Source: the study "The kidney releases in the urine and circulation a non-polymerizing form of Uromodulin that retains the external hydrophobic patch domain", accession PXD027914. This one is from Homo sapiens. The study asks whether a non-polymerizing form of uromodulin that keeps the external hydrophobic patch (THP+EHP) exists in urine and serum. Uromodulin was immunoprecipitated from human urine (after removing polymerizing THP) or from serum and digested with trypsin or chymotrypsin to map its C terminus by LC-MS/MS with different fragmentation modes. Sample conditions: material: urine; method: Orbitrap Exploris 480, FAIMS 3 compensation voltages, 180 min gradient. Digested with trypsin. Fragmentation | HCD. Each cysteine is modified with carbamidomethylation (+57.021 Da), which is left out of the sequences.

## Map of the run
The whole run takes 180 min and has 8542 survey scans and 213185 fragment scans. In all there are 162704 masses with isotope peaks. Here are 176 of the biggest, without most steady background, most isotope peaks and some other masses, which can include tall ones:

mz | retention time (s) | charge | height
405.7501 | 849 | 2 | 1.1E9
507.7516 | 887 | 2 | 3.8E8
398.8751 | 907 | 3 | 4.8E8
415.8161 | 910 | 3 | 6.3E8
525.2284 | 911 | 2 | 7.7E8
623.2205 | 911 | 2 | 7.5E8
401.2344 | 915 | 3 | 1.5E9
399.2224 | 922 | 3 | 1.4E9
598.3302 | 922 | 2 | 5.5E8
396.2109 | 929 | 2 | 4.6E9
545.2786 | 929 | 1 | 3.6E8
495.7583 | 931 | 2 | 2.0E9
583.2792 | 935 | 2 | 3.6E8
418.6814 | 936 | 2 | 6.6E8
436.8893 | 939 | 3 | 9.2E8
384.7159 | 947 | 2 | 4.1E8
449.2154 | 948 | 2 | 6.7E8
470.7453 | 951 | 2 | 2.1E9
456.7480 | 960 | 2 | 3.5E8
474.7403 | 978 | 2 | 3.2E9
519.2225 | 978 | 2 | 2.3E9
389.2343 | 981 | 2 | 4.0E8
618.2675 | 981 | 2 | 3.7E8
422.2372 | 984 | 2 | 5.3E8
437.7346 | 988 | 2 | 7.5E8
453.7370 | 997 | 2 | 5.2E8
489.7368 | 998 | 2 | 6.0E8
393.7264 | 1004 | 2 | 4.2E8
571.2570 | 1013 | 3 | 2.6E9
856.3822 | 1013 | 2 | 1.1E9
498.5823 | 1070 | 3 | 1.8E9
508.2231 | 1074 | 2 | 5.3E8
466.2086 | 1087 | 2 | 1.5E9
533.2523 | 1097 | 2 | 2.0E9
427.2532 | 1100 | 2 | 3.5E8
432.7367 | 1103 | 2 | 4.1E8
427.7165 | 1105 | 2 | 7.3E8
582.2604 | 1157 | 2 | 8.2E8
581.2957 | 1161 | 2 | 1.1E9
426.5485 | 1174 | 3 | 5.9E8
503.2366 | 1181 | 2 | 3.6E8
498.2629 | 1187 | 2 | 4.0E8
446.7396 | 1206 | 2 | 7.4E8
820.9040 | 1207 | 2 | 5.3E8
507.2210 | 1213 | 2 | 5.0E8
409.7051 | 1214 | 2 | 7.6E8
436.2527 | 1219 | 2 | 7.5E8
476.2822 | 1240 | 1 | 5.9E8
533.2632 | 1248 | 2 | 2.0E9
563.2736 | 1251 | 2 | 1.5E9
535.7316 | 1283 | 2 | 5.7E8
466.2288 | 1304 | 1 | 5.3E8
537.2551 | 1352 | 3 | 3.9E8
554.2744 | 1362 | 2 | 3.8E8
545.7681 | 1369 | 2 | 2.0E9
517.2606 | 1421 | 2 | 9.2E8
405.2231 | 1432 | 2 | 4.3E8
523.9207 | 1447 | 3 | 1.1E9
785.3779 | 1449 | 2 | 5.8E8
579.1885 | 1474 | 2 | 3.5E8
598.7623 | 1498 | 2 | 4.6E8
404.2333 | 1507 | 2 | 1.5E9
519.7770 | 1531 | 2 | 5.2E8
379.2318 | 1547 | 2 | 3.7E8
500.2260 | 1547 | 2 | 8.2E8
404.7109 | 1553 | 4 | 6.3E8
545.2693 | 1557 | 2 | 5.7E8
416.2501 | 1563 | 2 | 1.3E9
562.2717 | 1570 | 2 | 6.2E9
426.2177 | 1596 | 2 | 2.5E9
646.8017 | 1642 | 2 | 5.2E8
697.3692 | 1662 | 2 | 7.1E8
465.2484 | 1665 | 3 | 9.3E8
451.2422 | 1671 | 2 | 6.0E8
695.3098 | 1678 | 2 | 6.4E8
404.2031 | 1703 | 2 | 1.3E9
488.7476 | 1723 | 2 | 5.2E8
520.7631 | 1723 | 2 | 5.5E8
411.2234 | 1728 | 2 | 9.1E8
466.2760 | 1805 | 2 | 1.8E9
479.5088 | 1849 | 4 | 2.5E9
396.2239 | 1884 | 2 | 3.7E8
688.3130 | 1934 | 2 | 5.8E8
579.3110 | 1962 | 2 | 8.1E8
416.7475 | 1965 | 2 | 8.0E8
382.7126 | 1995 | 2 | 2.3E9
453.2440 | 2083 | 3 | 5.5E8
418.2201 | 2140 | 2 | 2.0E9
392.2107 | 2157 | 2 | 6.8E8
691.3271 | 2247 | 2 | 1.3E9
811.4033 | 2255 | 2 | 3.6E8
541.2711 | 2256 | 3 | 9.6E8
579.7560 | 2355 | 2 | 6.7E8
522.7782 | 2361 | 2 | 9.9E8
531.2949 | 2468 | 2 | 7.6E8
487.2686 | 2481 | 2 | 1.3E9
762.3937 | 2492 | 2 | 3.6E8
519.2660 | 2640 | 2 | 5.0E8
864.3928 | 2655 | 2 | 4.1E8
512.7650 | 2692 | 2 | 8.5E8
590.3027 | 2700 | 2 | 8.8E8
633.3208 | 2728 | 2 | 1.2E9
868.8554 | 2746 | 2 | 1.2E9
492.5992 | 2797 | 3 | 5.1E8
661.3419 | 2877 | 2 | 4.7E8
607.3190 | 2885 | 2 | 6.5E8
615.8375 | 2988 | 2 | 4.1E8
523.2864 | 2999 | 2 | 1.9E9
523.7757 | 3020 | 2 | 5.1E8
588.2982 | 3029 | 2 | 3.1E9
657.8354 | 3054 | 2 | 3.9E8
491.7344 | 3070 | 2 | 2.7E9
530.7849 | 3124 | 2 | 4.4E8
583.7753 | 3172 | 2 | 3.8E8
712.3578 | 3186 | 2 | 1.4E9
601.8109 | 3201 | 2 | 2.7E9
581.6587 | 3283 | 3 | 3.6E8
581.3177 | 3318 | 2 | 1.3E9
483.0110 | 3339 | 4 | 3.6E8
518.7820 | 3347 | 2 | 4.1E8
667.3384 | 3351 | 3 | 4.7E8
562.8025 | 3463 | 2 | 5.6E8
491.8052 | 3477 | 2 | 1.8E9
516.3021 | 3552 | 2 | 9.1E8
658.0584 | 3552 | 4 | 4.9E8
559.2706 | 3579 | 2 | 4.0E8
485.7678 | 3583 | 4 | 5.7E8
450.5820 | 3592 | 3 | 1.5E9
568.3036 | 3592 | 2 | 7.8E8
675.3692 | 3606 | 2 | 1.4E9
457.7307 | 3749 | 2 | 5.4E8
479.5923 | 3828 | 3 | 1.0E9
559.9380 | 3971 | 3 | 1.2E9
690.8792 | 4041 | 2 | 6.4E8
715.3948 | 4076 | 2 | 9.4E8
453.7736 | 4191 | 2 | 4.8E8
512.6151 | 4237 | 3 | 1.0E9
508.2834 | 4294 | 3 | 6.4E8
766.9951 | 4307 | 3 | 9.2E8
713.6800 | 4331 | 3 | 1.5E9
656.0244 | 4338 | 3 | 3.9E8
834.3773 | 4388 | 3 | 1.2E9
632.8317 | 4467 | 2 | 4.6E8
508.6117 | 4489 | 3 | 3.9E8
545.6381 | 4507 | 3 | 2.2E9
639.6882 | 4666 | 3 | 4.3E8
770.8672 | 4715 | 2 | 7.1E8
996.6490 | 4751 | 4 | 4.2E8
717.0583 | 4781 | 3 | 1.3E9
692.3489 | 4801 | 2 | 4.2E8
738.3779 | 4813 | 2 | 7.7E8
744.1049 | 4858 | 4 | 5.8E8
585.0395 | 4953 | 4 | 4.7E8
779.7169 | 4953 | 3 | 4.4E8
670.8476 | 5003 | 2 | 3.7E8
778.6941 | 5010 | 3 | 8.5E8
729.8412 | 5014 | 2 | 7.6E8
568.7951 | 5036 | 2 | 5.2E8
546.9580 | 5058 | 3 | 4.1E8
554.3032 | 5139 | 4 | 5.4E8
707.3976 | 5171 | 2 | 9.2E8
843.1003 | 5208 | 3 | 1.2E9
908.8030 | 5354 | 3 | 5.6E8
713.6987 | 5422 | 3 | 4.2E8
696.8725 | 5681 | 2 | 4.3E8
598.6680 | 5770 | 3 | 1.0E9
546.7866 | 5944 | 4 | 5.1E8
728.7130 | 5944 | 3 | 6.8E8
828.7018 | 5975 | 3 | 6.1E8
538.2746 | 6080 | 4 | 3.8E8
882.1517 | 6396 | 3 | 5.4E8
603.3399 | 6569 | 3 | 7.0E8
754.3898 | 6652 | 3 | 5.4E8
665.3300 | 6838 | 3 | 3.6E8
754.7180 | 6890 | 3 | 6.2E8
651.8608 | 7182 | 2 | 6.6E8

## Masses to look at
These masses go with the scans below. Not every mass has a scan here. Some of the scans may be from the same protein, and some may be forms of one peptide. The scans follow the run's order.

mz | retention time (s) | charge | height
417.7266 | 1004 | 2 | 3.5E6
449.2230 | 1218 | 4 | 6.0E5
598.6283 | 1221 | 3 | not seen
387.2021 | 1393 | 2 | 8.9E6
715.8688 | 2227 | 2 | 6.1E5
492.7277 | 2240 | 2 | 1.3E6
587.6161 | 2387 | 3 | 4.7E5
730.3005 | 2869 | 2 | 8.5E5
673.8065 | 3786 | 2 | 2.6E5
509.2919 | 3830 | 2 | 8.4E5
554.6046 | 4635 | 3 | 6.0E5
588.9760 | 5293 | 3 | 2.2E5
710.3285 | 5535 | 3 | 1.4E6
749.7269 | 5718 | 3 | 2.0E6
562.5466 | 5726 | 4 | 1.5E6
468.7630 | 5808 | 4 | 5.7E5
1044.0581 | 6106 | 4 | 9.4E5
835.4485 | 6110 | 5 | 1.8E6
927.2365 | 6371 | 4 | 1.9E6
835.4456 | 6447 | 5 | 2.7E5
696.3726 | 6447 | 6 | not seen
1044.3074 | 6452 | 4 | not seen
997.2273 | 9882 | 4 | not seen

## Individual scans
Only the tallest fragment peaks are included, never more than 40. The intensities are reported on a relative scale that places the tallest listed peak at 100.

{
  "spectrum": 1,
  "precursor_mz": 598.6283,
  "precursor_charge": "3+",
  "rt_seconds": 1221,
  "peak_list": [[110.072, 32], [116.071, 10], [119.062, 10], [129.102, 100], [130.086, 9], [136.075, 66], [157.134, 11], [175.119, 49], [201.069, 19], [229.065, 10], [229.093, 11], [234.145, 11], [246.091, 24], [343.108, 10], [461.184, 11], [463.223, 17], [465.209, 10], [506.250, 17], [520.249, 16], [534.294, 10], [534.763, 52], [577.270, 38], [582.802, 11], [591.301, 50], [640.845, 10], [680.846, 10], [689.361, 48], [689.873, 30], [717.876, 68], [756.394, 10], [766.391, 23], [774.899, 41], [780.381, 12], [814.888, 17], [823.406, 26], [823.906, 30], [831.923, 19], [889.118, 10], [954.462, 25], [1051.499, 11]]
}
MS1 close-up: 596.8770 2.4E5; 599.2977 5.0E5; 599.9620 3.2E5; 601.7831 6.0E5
Suggested sequence: MNNGPVLGHEEEVGRR 99%
Source protein: Type 2 lactosamine alpha-2,3-sialyltransferase (ST3GAL6, Q9Y274)
Matched peaks: 717.876 = y13(2+) | 534.763 = y9(2+) | 591.301 = y10(2+) | 175.119 = y1 | 689.361 = y12(2+) | 774.899 = y14(2+) | 110.072 = H immonium | 823.906 = y15-NH3(2+) M+1 | 823.406 = y15-NH3(2+) | 246.091 = b2 | 766.391 = y14-NH3(2+) | 831.923 = y15(2+) | 506.250 = y8(2+) | 229.093 = int. NN | 1051.499 = y9-NH3 | 582.802 = y10-NH3(2+) | 343.108 = b3-NH3 | 640.845 = y11(2+) | 680.846 = y12-NH3(2+) | 229.065 = b2-NH3

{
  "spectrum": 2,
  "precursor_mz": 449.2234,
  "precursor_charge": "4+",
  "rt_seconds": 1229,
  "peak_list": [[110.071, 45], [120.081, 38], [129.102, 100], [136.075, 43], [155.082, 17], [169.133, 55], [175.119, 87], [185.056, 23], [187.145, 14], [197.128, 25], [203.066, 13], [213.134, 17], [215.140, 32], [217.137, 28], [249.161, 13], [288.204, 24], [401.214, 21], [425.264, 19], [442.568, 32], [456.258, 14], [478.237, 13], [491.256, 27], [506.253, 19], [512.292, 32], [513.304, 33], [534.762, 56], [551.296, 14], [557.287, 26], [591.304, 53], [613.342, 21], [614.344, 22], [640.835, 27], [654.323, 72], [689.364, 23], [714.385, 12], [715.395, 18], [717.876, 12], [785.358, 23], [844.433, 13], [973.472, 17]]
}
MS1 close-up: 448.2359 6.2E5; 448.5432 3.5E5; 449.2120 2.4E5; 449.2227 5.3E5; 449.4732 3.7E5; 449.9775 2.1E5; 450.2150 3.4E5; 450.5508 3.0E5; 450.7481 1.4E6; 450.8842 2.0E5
Same neutral mass as scan 1, in a different charge state and at about the same time. Shared peaks include that scan's y1, y8(2+), y9(2+), y10(2+), y11(2+), y12(2+) and y13(2+).
Suggested sequence: MNNGPVLGHEEEVGRR 90%
Source protein: Type 2 lactosamine alpha-2,3-sialyltransferase (ST3GAL6, Q9Y274)
Matched peaks: 175.119 = y1 | 534.762 = y9(2+) | 591.304 = y10(2+) | 110.071 = H immonium | 640.835 = y11(2+) | 689.364 = y12(2+) | 506.253 = y8(2+) | 717.876 = y13(2+)

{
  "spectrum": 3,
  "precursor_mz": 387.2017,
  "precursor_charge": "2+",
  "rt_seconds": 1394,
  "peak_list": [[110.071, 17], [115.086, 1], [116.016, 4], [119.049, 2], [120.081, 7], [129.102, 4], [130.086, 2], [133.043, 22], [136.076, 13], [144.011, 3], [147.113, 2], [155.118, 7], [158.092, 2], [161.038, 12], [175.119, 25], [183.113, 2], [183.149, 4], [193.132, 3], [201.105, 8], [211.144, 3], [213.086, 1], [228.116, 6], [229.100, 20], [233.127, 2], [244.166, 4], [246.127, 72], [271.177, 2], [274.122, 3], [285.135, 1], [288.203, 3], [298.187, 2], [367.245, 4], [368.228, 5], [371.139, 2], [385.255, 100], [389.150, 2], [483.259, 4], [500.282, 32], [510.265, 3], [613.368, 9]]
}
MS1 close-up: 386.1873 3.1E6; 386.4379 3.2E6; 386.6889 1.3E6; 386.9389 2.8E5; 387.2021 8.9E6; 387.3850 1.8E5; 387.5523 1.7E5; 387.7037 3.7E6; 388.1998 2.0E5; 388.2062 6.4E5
Suggested sequence: MAADPIR 25% or CLAGQPK 20% or MAADIPR 15%
Matched peaks (first sequence): 385.255 = y3 | 246.127 = a3 | 500.282 = y4 | 175.119 = y1 | 368.228 = y3-NH3 | 367.245 = y3-H2O | 183.149 = int. PI-CO | 483.259 = y4-NH3 | 211.144 = int. PI | 274.122 = b3 | 288.203 = y2 | 389.150 = b4 | 371.139 = b4-H2O | 158.092 = y1-NH3 | 271.177 = y2-NH3 | 213.086 = int. DP

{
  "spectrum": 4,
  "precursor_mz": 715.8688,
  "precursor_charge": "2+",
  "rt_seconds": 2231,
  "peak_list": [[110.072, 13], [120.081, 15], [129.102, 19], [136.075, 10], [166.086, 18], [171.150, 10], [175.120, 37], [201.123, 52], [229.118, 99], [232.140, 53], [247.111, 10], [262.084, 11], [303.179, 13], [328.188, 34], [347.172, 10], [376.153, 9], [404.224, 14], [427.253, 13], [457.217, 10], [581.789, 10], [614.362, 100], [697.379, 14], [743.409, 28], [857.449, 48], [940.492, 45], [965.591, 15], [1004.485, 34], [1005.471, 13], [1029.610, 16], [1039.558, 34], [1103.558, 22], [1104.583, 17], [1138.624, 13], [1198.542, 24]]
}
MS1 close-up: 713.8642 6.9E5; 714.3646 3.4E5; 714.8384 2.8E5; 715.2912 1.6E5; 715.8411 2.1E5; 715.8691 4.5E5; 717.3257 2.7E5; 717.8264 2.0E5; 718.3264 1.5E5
Suggested sequence: VEVVM[Oxidation]NEPITQR 99%
Source protein: FRAS1-related extracellular matrix protein 1 (FREM1, Q5H8C1)
Matched peaks: 614.362 = y5 | 229.118 = b2 | 201.123 = a2 | 857.449 = y7 | 940.492 = y8-CH4SO | 175.120 = y1 | 1039.558 = y9-CH4SO | 328.188 = b3 | 1004.485 = y8 | 743.409 = y6 | 1103.558 = y9 | 404.224 = y3 | 303.179 = y2 | 427.253 = b4 | 1138.624 = y10-CH4SO | 262.084 = int. M[Oxidation]N | 247.111 = int. VM[Oxidation]

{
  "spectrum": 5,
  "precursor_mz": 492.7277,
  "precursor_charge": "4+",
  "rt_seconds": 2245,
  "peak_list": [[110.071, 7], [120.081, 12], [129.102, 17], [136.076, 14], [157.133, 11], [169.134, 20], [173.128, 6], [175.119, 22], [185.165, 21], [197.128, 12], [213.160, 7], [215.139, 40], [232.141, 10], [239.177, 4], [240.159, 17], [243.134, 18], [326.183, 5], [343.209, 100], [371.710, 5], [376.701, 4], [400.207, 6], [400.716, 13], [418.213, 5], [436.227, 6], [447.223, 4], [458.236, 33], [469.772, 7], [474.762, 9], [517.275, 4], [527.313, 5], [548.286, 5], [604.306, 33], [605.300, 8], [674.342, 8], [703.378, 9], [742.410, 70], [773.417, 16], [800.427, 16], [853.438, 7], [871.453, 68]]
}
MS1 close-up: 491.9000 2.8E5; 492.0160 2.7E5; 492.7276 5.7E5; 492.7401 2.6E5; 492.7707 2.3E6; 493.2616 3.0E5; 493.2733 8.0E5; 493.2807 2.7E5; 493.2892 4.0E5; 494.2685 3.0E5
Suggested sequence: unknown

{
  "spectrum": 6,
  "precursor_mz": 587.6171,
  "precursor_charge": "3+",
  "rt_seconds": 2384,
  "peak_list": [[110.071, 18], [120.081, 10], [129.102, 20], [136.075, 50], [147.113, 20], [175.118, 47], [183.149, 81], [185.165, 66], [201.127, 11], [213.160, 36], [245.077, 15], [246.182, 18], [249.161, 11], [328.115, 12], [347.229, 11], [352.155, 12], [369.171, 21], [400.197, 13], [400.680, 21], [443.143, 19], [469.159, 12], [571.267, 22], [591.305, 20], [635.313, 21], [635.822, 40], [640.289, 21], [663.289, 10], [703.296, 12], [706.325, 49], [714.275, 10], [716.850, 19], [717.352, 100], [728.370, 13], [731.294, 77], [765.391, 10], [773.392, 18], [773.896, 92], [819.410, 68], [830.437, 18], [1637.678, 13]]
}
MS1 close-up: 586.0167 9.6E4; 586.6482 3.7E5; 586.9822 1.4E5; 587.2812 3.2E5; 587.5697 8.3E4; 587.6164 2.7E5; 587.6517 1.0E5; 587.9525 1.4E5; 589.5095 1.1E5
Suggested sequence: YVHNGCPILDEDTVK picked at isotope +1 99%
Source protein: FRAS1-related extracellular matrix protein 1 (FREM1, Q5H8C1)
Matched peaks: 731.294 = b6 | 819.410 = y7 | 136.075 = Y immonium | 706.325 = y6 | 571.267 = b5 | 129.102 = y1-H2O | 591.305 = y5 | 147.113 = y1 | 110.071 = H immonium | 246.182 = y2 | 400.197 = b3 | 469.159 = int. HNGC | 703.296 = a6 | 347.229 = y3

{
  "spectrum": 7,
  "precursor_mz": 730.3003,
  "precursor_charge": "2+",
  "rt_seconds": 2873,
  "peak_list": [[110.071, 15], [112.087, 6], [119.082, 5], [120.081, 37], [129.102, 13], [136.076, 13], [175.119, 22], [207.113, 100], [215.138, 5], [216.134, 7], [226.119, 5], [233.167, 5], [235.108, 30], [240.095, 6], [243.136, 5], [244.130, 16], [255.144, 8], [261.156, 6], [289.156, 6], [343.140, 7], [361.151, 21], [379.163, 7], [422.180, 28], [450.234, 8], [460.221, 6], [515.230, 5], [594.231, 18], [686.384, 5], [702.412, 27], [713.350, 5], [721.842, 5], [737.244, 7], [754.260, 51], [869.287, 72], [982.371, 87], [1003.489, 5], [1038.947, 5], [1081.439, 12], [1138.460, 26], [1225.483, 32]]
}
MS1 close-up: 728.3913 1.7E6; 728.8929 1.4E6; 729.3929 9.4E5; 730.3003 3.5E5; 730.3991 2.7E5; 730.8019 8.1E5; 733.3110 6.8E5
Suggested sequence: SFSGVLDCGN[Deamidated]CSR 98%
Source protein: Voltage-dependent calcium channel subunit alpha-2/delta-1 (CACNA2D1, P54289)
Matched peaks: 207.113 = a2 | 982.371 = y8 | 869.287 = y7 | 754.260 = y6 | 120.081 = F immonium | 1225.483 = y11 | 235.108 = b2 | 422.180 = y3 | 1138.460 = y10 | 175.119 = y1 | 361.151 = b4-H2O | 594.231 = y5 | 244.130 = int. SGV | 1081.439 = y9 | 379.163 = b4 | 460.221 = b5-H2O | 112.087 = R-NH3 immonium | 226.119 = int. SGV-H2O

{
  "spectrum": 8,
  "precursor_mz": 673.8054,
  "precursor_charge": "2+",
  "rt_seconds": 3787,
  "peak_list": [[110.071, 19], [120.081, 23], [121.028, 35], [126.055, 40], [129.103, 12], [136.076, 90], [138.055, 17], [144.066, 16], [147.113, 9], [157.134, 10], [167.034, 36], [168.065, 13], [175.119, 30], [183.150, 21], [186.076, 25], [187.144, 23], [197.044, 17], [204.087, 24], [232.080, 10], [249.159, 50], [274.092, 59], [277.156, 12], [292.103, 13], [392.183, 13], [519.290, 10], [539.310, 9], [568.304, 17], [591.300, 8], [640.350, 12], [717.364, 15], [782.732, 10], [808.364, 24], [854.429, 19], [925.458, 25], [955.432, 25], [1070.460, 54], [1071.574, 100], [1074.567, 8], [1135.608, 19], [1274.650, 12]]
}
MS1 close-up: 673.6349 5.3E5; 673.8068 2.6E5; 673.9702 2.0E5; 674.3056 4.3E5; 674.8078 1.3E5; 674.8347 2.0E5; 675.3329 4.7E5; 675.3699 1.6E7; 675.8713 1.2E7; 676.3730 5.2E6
Suggested sequence: YIDFCESGLSR 99%
Source protein: Corticotropin-releasing factor-binding protein (CRHBP, P24387)
Matched peaks: 136.076 = Y immonium | 1070.460 = y9 | 249.159 = a2 | 175.119 = y1 | 955.432 = y8 | 808.364 = y7 | 120.081 = F immonium | 392.183 = b3 | 277.156 = b2 | 519.290 = y5

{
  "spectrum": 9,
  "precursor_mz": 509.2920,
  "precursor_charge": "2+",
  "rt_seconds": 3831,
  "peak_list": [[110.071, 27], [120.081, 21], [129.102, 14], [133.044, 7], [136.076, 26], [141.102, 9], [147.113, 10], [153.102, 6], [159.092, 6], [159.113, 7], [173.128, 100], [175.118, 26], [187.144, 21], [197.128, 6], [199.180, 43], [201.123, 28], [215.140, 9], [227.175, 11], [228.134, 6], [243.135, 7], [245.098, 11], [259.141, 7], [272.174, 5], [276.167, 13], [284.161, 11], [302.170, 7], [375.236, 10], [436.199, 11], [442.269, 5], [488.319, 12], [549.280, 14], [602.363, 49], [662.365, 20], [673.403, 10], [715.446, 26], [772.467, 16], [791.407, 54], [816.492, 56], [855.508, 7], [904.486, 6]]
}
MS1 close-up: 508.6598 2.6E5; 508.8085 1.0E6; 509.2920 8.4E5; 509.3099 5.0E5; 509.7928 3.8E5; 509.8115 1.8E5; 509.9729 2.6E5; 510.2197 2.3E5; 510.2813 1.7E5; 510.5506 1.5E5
Suggested sequence: LIEILCTR 99%
Source protein: Annexin A7 (ANXA7, P20073)
Matched peaks: 791.407 = y6 | 199.180 = a2 | 175.118 = y1 | 662.365 = y5 | 549.280 = y4 | 276.167 = y2 | 227.175 = b2 | 436.199 = y3 | 259.141 = y2-NH3 | 133.044 = C(cam) immonium | 904.486 = y7

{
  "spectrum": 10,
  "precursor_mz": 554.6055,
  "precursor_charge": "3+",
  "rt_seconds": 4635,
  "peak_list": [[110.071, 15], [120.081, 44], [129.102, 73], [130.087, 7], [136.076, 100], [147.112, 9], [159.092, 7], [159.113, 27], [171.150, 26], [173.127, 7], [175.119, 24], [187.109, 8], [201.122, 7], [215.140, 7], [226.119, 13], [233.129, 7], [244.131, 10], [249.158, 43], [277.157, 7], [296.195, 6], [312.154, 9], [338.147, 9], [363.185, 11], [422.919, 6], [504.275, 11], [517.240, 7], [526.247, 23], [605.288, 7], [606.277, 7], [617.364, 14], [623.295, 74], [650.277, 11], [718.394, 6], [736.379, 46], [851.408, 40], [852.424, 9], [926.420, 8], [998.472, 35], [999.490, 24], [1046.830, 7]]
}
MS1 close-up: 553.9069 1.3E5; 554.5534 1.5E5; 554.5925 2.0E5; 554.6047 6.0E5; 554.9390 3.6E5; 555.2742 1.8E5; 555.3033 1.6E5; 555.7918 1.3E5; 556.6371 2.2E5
Suggested sequence: LYGSDKFDLPYGMR 99%
Source protein: Type 2 lactosamine alpha-2,3-sialyltransferase (ST3GAL6, Q9Y274)
Matched peaks: 136.076 = Y immonium | 623.295 = y5 | 736.379 = y6 | 120.081 = F immonium | 249.158 = a2 | 851.408 = y7 | 998.472 = y8 | 175.119 = y1 | 526.247 = y4 | 363.185 = y3 | 244.131 = int. DK | 312.154 = y5(2+) | 926.420 = b8 | 277.157 = b2 | 606.277 = y5-NH3

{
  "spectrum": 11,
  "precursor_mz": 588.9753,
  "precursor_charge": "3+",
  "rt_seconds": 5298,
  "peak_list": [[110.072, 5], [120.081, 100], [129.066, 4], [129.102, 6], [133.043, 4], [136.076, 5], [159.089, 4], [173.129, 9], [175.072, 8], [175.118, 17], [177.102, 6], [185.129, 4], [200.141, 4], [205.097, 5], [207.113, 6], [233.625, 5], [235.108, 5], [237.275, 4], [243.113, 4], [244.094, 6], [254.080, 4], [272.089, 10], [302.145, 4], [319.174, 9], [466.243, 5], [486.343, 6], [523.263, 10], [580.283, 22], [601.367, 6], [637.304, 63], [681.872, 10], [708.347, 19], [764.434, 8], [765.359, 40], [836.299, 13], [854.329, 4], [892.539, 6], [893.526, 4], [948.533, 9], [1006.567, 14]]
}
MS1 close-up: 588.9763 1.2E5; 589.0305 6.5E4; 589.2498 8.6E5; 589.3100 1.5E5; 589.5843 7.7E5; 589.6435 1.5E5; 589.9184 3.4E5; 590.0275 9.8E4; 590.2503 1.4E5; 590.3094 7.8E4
Suggested sequence: N[Deamidated]SSLGDAINKYDVVIR 90%
Source protein: CMP-N-acetylneuraminate-beta-galactosamide-alpha-2,3-sialyltransferase 4 (ST3GAL4, Q11206)
Matched peaks: 175.118 = y1 | 1006.567 = y8 | 272.089 = b3-H2O | 681.872 = y12(2+) | 764.434 = y6 | 175.072 = a2 | 892.539 = y7 | 486.343 = y4 | 601.367 = y5 | 136.076 = Y immonium

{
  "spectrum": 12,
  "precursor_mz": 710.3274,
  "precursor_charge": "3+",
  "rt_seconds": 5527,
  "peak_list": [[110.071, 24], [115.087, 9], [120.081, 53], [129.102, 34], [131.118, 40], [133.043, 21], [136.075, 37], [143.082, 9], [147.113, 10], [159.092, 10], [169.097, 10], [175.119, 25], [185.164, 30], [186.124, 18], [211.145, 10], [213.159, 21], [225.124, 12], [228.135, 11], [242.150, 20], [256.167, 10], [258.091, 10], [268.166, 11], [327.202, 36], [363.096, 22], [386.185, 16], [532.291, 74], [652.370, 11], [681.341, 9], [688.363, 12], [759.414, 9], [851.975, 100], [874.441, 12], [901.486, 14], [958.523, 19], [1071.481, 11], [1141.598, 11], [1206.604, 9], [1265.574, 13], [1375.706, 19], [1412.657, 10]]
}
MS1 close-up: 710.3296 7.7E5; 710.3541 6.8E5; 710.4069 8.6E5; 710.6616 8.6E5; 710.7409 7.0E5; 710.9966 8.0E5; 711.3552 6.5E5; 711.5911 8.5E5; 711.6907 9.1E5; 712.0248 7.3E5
Suggested sequence: LQSCDLFDEFDNIPCKK 90%
Source protein: Type 2 lactosamine alpha-2,3-sialyltransferase (ST3GAL6, Q9Y274)
Matched peaks: 532.291 = y4 | 120.081 = F immonium | 129.102 = y1-H2O | 363.096 = int. SCD | 133.043 = C(cam) immonium | 242.150 = b2 | 386.185 = int. PCK | 1265.574 = y10 | 874.441 = y7 | 225.124 = b2-NH3 | 147.113 = y1 | 1412.657 = y11 | 759.414 = y6

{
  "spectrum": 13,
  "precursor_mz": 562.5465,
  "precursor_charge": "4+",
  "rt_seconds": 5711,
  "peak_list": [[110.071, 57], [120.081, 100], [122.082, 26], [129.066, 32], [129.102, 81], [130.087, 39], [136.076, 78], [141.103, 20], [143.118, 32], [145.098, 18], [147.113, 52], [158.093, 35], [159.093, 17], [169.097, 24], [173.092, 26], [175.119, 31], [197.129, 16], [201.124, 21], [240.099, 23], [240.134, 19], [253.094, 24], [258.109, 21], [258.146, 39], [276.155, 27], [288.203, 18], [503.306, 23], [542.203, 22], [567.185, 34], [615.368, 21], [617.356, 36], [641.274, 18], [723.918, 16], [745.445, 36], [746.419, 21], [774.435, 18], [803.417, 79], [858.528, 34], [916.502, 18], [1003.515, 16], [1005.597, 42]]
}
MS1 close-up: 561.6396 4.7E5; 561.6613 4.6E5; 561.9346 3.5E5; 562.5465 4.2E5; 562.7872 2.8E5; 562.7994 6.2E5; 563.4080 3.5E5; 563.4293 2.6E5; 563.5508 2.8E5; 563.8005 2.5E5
Suggested sequence: NAYHN[Deamidated]VTAEQLFLKDIIEK 50% or N[Deamidated]AYHNVTAEQLFLKDIIEK 40%
Source protein: Type 2 lactosamine alpha-2,3-sialyltransferase (ST3GAL6, Q9Y274)
Matched peaks (first sequence): 120.081 = F immonium | 129.102 = y1-H2O | 136.076 = Y immonium | 110.071 = H immonium | 147.113 = y1 | 1005.597 = y8 | 258.146 = y2-H2O | 130.087 = y1-NH3 | 745.445 = y6 | 617.356 = y5 | 158.093 = a2 | 858.528 = y7 | 276.155 = y2 | 173.092 = int. TA | 253.094 = int. HN[Deamidated] | 240.099 = int. EQ-H2O | 503.306 = y8(2+) | 258.109 = int. EQ | 201.124 = int. VT | 615.368 = y10-NH3(2+) | 774.435 = y13(2+) | 145.098 = int. TA-CO | 723.918 = y12(2+)

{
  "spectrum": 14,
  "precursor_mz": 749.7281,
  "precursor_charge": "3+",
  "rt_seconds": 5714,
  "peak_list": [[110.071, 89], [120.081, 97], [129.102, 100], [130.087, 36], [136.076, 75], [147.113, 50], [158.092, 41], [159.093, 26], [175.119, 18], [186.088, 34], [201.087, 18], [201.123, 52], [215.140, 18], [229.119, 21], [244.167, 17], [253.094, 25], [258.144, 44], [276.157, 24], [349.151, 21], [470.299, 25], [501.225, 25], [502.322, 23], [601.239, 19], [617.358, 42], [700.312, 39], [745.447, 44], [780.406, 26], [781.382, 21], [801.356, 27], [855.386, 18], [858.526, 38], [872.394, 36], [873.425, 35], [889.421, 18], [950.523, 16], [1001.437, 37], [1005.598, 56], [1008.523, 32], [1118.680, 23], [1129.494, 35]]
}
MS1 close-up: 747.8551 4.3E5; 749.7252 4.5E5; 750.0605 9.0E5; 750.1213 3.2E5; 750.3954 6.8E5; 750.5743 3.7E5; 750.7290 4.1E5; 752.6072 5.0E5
Suggested sequence: NAYHN[Deamidated]VTAEQLFLKDIIEK 90% or N[Deamidated]AYHNVTAEQLFLKDIIEK 5%
The peaks do not settle the modification site.
Source protein: Type 2 lactosamine alpha-2,3-sialyltransferase (ST3GAL6, Q9Y274)
Matched peaks (first sequence): 129.102 = y1-H2O | 120.081 = F immonium | 110.071 = H immonium | 136.076 = Y immonium | 1005.598 = y8 | 201.123 = int. VT | 147.113 = y1 | 745.447 = y6 | 258.144 = y2-H2O | 617.358 = y5 | 158.092 = a2 | 700.312 = b6 | 858.526 = y7 | 1001.437 = b9 | 872.394 = b8 | 130.087 = y1-NH3 | 873.425 = b15(2+) | 1129.494 = b10 | 186.088 = b2 | 801.356 = b7 | 253.094 = int. HN[Deamidated] | 501.225 = b9(2+) | 470.299 = int. LKDI | 276.157 = y2 | 502.322 = y4 | 1118.680 = y9 | 229.119 = int. DI | 349.151 = b3 | 601.239 = b5 | 201.087 = int. AE

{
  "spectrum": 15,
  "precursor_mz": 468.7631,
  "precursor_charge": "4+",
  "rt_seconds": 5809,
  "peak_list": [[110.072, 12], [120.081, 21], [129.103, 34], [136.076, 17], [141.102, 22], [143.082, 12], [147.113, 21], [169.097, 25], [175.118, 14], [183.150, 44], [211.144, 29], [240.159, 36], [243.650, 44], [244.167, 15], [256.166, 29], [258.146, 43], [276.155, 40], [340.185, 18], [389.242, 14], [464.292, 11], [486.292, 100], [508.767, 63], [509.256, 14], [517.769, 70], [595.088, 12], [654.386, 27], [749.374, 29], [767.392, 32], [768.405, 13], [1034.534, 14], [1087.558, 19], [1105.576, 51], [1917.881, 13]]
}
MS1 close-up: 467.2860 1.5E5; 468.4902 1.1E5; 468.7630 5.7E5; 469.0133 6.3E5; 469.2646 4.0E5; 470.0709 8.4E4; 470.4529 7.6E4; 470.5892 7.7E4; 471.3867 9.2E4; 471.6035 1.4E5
Suggested sequence: not identified

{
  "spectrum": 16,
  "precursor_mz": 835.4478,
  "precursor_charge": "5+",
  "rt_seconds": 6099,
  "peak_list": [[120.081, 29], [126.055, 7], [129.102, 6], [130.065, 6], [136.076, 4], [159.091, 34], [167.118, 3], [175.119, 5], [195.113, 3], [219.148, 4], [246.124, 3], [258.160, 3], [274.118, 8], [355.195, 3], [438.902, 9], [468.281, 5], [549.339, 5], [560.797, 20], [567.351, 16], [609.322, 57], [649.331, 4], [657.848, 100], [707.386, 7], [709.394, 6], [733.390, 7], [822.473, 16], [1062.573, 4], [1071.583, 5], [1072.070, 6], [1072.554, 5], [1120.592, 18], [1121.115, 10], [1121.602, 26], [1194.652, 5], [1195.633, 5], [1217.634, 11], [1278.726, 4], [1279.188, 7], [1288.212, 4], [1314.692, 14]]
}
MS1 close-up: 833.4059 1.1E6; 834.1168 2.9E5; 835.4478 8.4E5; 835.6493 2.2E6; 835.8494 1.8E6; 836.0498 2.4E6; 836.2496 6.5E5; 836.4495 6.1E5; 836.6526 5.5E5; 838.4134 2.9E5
Suggested sequence: LPEKVPSAPPQEVTLKPGN[Deamidated]GTVFVSWVPPPAENHNGIIR 70%
Source protein: Roundabout homolog 4 (ROBO4, Q8WZ75), if the peptide is right
Matched peaks: 657.848 = y12(2+) | 609.322 = y11(2+) | 159.091 = W immonium | 120.081 = F immonium | 560.797 = y10(2+) | 1120.592 = y10 | 822.473 = b8 | 567.351 = b5 | 1314.692 = y12 | 1217.634 = y11 | 1121.115 = b22(2+) | 438.902 = y12(3+) | 274.118 = int. SW | 1279.188 = b25-NH3(2+) | 707.386 = y13(2+) | 468.281 = b4 | 549.339 = b5-H2O | 1194.652 = b23(2+) | 175.119 = y1 | 1071.583 = b21(2+) | 649.331 = y12-NH3(2+) | 1062.573 = b21-H2O(2+) | 246.124 = int. SW-CO | 167.118 = int. PP-CO | 355.195 = int. PEK | 195.113 = int. PP

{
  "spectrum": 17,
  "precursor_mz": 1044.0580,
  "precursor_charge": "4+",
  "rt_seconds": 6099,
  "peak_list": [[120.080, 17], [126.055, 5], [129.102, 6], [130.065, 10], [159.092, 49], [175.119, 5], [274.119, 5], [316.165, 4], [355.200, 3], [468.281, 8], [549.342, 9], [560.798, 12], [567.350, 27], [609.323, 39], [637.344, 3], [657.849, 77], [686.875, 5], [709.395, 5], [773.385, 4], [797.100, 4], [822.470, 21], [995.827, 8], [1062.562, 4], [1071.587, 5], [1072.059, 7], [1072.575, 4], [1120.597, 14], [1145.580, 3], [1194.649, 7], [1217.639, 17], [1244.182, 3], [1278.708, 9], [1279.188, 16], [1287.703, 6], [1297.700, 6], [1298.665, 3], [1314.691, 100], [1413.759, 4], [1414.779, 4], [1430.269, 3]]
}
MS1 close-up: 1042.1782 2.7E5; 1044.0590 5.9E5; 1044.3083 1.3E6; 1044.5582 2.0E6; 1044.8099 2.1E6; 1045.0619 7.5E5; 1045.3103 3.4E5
Suggested sequence: LPEKVPSAPPQEVTLKPGN[Deamidated]GTVFVSWVPPPAENHNGIIR 75%
Source protein: Roundabout homolog 4 (ROBO4, Q8WZ75), if the peptide is right
Matched peaks: 1314.691 = y12 | 657.849 = y12(2+) | 159.092 = W immonium | 609.323 = y11(2+) | 567.350 = b5 | 822.470 = b8 | 1217.639 = y11 | 120.080 = F immonium | 1279.188 = b25-NH3(2+) | 1120.597 = y10 | 560.798 = y10(2+) | 549.342 = b5-H2O | 468.281 = b4 | 1194.649 = b23(2+) | 1287.703 = b25(2+) | 1071.587 = b21(2+) | 274.119 = int. SW | 175.119 = y1 | 686.875 = b13(2+) | 1413.759 = y13 | 1062.562 = b21-H2O(2+) | 1430.269 = b27(2+) | 1244.182 = b24(2+) | 637.344 = b12(2+) | 355.200 = int. PEK

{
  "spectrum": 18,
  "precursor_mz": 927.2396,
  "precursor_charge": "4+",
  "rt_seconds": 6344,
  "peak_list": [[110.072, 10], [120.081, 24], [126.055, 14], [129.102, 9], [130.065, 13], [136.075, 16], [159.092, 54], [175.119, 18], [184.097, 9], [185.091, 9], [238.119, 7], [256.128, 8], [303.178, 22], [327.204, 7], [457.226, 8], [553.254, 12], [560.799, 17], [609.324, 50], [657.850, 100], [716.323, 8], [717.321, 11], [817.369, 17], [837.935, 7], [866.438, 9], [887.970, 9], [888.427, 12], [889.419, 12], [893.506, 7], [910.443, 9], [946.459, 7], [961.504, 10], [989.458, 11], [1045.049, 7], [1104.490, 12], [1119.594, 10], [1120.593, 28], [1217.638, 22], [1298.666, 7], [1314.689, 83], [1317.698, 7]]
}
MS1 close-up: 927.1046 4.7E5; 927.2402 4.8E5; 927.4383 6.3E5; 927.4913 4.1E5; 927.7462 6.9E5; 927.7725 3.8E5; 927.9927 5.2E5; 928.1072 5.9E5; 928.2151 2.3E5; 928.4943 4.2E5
Suggested sequence: VPSAPPQEVTLKPGN[Deamidated]GTVFVSWVPPPAENHNGIIR 45%
Source protein: Roundabout homolog 4 (ROBO4, Q8WZ75), if the peptide is right
Matched peaks: 657.850 = y12(2+) | 1314.689 = y12 | 159.092 = W immonium | 609.324 = y11(2+) | 1120.593 = y10 | 120.081 = F immonium | 1217.638 = y11 | 175.119 = y1 | 560.799 = y10(2+) | 1119.594 = b11 | 110.072 = H immonium | 185.091 = int. PS | 256.128 = int. PSA | 1045.049 = b21-H2O(2+) | 837.935 = b17(2+) | 238.119 = int. PSA-H2O

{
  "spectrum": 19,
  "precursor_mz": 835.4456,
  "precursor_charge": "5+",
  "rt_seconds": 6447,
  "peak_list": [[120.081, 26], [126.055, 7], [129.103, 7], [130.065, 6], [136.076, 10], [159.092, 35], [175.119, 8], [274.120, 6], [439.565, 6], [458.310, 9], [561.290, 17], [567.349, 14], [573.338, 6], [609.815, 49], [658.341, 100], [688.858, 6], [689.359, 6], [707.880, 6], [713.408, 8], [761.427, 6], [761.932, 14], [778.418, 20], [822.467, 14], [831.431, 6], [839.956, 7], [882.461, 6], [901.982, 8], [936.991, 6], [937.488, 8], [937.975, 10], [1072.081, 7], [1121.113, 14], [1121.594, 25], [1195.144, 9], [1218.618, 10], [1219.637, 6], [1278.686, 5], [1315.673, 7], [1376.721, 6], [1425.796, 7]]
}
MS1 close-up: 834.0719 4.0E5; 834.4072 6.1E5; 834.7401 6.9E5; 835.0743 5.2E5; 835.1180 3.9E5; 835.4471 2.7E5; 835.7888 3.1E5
Suggested sequence: LPEKVPSAPPQEVTLKPGNGTVFVSWVPPPAENHN[Deamidated]GIIR 90%
Source protein: Roundabout homolog 4 (ROBO4, Q8WZ75)
Matched peaks: 658.341 = y12(2+) | 609.815 = y11(2+) | 159.092 = W immonium | 120.081 = F immonium | 561.290 = y10(2+) | 822.467 = b8 | 567.349 = b5 | 1218.618 = y11 | 458.310 = y4 | 175.119 = y1 | 1315.673 = y12 | 274.120 = int. SW | 707.880 = y13(2+) | 573.338 = y5 | 1278.686 = y36(3+)

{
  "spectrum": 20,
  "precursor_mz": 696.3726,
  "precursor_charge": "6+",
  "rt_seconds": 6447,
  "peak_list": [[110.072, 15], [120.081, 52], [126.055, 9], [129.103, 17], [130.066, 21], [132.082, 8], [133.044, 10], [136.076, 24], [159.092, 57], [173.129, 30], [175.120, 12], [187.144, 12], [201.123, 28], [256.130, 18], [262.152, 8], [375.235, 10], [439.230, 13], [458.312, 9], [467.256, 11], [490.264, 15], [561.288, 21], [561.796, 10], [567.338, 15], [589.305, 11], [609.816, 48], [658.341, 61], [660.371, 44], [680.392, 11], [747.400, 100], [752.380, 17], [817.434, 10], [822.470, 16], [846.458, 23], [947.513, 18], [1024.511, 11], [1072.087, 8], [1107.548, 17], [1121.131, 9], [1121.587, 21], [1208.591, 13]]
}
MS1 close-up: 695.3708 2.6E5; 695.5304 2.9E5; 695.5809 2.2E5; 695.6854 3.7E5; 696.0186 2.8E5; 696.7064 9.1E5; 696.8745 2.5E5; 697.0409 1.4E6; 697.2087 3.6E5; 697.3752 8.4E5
Same neutral mass as scan 19, in a different charge state and at about the same time. Recurring here: that scan's b8, y1, y4, y10(2+), y11(2+) and y12(2+).
Suggested sequence: LPEKVPSAPPQEVTLKPGNGTVFVSWVPPPAENHN[Deamidated]GIIR 50% or LPEKVPSAPPQEVTLKPGNGTVFVSWVPPPAEN[Deamidated]HNGIIR 5%
The peaks do not settle the modification site.
Source protein: Roundabout homolog 4 (ROBO4, Q8WZ75), if the peptide is right
Matched peaks (first sequence): 747.400 = b22(3+) | 658.341 = y12(2+) | 159.092 = W immonium | 120.081 = F immonium | 609.816 = y11(2+) | 173.129 = int. VT-CO | 201.123 = int. VT | 561.288 = y10(2+) | 1121.587 = y10 | 256.130 = int. PSA | 822.470 = b8 | 110.072 = H immonium | 439.230 = y12(3+) | 175.120 = y1 | 1024.511 = y9 | 458.312 = y4

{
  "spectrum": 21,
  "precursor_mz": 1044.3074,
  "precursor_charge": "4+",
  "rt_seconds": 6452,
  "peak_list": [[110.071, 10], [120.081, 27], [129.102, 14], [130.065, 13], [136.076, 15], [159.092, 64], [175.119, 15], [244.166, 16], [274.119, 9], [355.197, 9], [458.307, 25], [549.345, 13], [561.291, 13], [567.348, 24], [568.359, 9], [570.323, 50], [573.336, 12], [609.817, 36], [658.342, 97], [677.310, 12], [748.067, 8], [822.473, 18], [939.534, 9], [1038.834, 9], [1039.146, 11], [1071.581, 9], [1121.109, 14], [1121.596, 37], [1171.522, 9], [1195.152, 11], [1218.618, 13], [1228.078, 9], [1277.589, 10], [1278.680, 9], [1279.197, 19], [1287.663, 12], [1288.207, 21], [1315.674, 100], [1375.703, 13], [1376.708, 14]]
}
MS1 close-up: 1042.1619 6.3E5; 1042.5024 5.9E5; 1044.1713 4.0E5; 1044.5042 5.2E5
Relative to scan 19, the neutral mass is about 1.01 Da heavier. The peaks in common include that scan's y1, y4, y5, y10(2+), y11, y11(2+), y12 and y12(2+).
Suggested sequence: LPEKVPSAPPQEVTLKPGN[Deamidated]GTVFVSWVPPPAENHN[Deamidated]GIIR 65%
Source protein: Roundabout homolog 4 (ROBO4, Q8WZ75), if the peptide is right
Matched peaks: 1315.674 = y12 | 658.342 = y12(2+) | 159.092 = W immonium | 609.817 = y11(2+) | 120.081 = F immonium | 458.307 = y4 | 567.348 = b5 | 1279.197 = b25-NH3(2+) | 822.473 = b8 | 175.119 = y1 | 1121.109 = b22(2+) | 549.345 = b5-H2O | 561.291 = y10(2+) | 1218.618 = y11 | 573.336 = y5 | 110.071 = H immonium | 1278.680 = b25-H2O(2+) | 355.197 = int. PEK | 274.119 = int. SW | 1071.581 = b21(2+)

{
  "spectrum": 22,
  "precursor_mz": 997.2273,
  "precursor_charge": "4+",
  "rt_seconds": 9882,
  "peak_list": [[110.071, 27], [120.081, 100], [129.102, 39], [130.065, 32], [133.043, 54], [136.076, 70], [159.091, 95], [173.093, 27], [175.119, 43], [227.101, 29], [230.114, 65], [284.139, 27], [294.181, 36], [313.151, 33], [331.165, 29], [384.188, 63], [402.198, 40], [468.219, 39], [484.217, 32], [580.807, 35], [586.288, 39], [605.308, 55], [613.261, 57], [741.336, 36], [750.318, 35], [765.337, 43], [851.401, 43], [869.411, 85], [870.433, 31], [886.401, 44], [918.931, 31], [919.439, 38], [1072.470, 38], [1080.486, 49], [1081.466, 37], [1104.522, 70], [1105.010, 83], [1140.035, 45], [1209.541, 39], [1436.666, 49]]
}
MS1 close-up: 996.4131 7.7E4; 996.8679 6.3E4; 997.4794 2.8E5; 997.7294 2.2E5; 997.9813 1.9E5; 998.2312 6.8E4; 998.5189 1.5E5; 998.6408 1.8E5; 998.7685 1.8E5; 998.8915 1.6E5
Suggested sequence: TQTAPGGQGAPWAEELLAGWQSAELGGLHWGQDYEFK 90%
Source protein: Roundabout homolog 4 (ROBO4, Q8WZ75)
Matched peaks: 120.081 = F immonium | 159.091 = W immonium | 869.411 = b10 | 1104.522 = y19(2+) | 136.076 = Y immonium | 230.114 = b2 | 384.188 = b4-H2O | 613.261 = int. PWAEE | 1436.666 = y12 | 1140.035 = y20(2+) | 886.401 = y7 | 851.401 = b10-H2O | 402.198 = b4 | 468.219 = int. PGGQGA | 1209.541 = y9 | 586.288 = y4 | 129.102 = y1-H2O | 1072.470 = y8 | 919.439 = y16(2+) M+1 | 294.181 = y2 | 313.151 = b3-H2O | 484.217 = int. PWAE | 918.931 = y16(2+) | 331.165 = b3 | 284.139 = int. PW | 173.093 = int. TA | 110.071 = H immonium

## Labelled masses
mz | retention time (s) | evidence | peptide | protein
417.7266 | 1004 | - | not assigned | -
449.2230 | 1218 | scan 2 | MNNGPVLGHEEEVGRR | ST3GAL6
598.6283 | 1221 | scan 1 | MNNGPVLGHEEEVGRR | ST3GAL6
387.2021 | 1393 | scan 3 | MAADPIR (only a guess) | -
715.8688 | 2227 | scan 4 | VEVVM[Oxidation]NEPITQR | FREM1
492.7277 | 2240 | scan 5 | not assigned | -
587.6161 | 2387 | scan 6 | YVHNGCPILDEDTVK picked at isotope +1 | FREM1
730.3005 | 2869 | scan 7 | SFSGVLDCGN[Deamidated]CSR | CACNA2D1
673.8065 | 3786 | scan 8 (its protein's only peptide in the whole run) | YIDFCESGLSR | CRHBP (rests on one peptide)
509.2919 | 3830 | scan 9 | LIEILCTR | ANXA7
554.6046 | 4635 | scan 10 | LYGSDKFDLPYGMR | ST3GAL6
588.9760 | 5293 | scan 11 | N[Deamidated]SSLGDAINKYDVVIR | ST3GAL4
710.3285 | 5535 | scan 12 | LQSCDLFDEFDNIPCKK | ST3GAL6
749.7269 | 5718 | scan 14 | NAYHN[Deamidated]VTAEQLFLKDIIEK (site uncertain) | ST3GAL6
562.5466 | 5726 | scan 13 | NAYHN[Deamidated]VTAEQLFLKDIIEK (uncertain) | ST3GAL6
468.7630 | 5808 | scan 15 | not assigned | -
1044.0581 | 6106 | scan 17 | LPEKVPSAPPQEVTLKPGN[Deamidated]GTVFVSWVPPPAENHNGIIR (uncertain) | ROBO4, if the peptide is right
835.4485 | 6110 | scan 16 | LPEKVPSAPPQEVTLKPGN[Deamidated]GTVFVSWVPPPAENHNGIIR (uncertain) | ROBO4, if the peptide is right
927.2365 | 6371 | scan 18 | VPSAPPQEVTLKPGN[Deamidated]GTVFVSWVPPPAENHNGIIR (only a guess) | ROBO4, if the peptide is right
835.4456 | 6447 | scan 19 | LPEKVPSAPPQEVTLKPGNGTVFVSWVPPPAENHN[Deamidated]GIIR | ROBO4
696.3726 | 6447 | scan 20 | LPEKVPSAPPQEVTLKPGNGTVFVSWVPPPAENHN[Deamidated]GIIR (uncertain) | ROBO4, if the peptide is right
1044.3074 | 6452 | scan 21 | LPEKVPSAPPQEVTLKPGN[Deamidated]GTVFVSWVPPPAENHN[Deamidated]GIIR (uncertain) | ROBO4, if the peptide is right
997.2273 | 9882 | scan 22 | TQTAPGGQGAPWAEELLAGWQSAELGGLHWGQDYEFK | ROBO4

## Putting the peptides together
- Scans 1, 2, 10, 12, 13 and 14: 4 peptides of Type 2 lactosamine alpha-2,3-sialyltransferase (ST3GAL6, Q9Y274). These scans cover residues 75-88, 101-117, 145-160 and 304-322 of its 331 residues.
- Scans 4 and 6: 2 peptides of FRAS1-related extracellular matrix protein 1 (FREM1, Q5H8C1). These scans cover residues 60-71 and 91-105 of its 2179 residues.
- Scans 19 and 22: 2 peptides of Roundabout homolog 4 (ROBO4, Q8WZ75). These scans cover residues 286-322 and 342-380 of its 1007 residues. Scans 16, 17, 18, 20 and 21 may belong here too.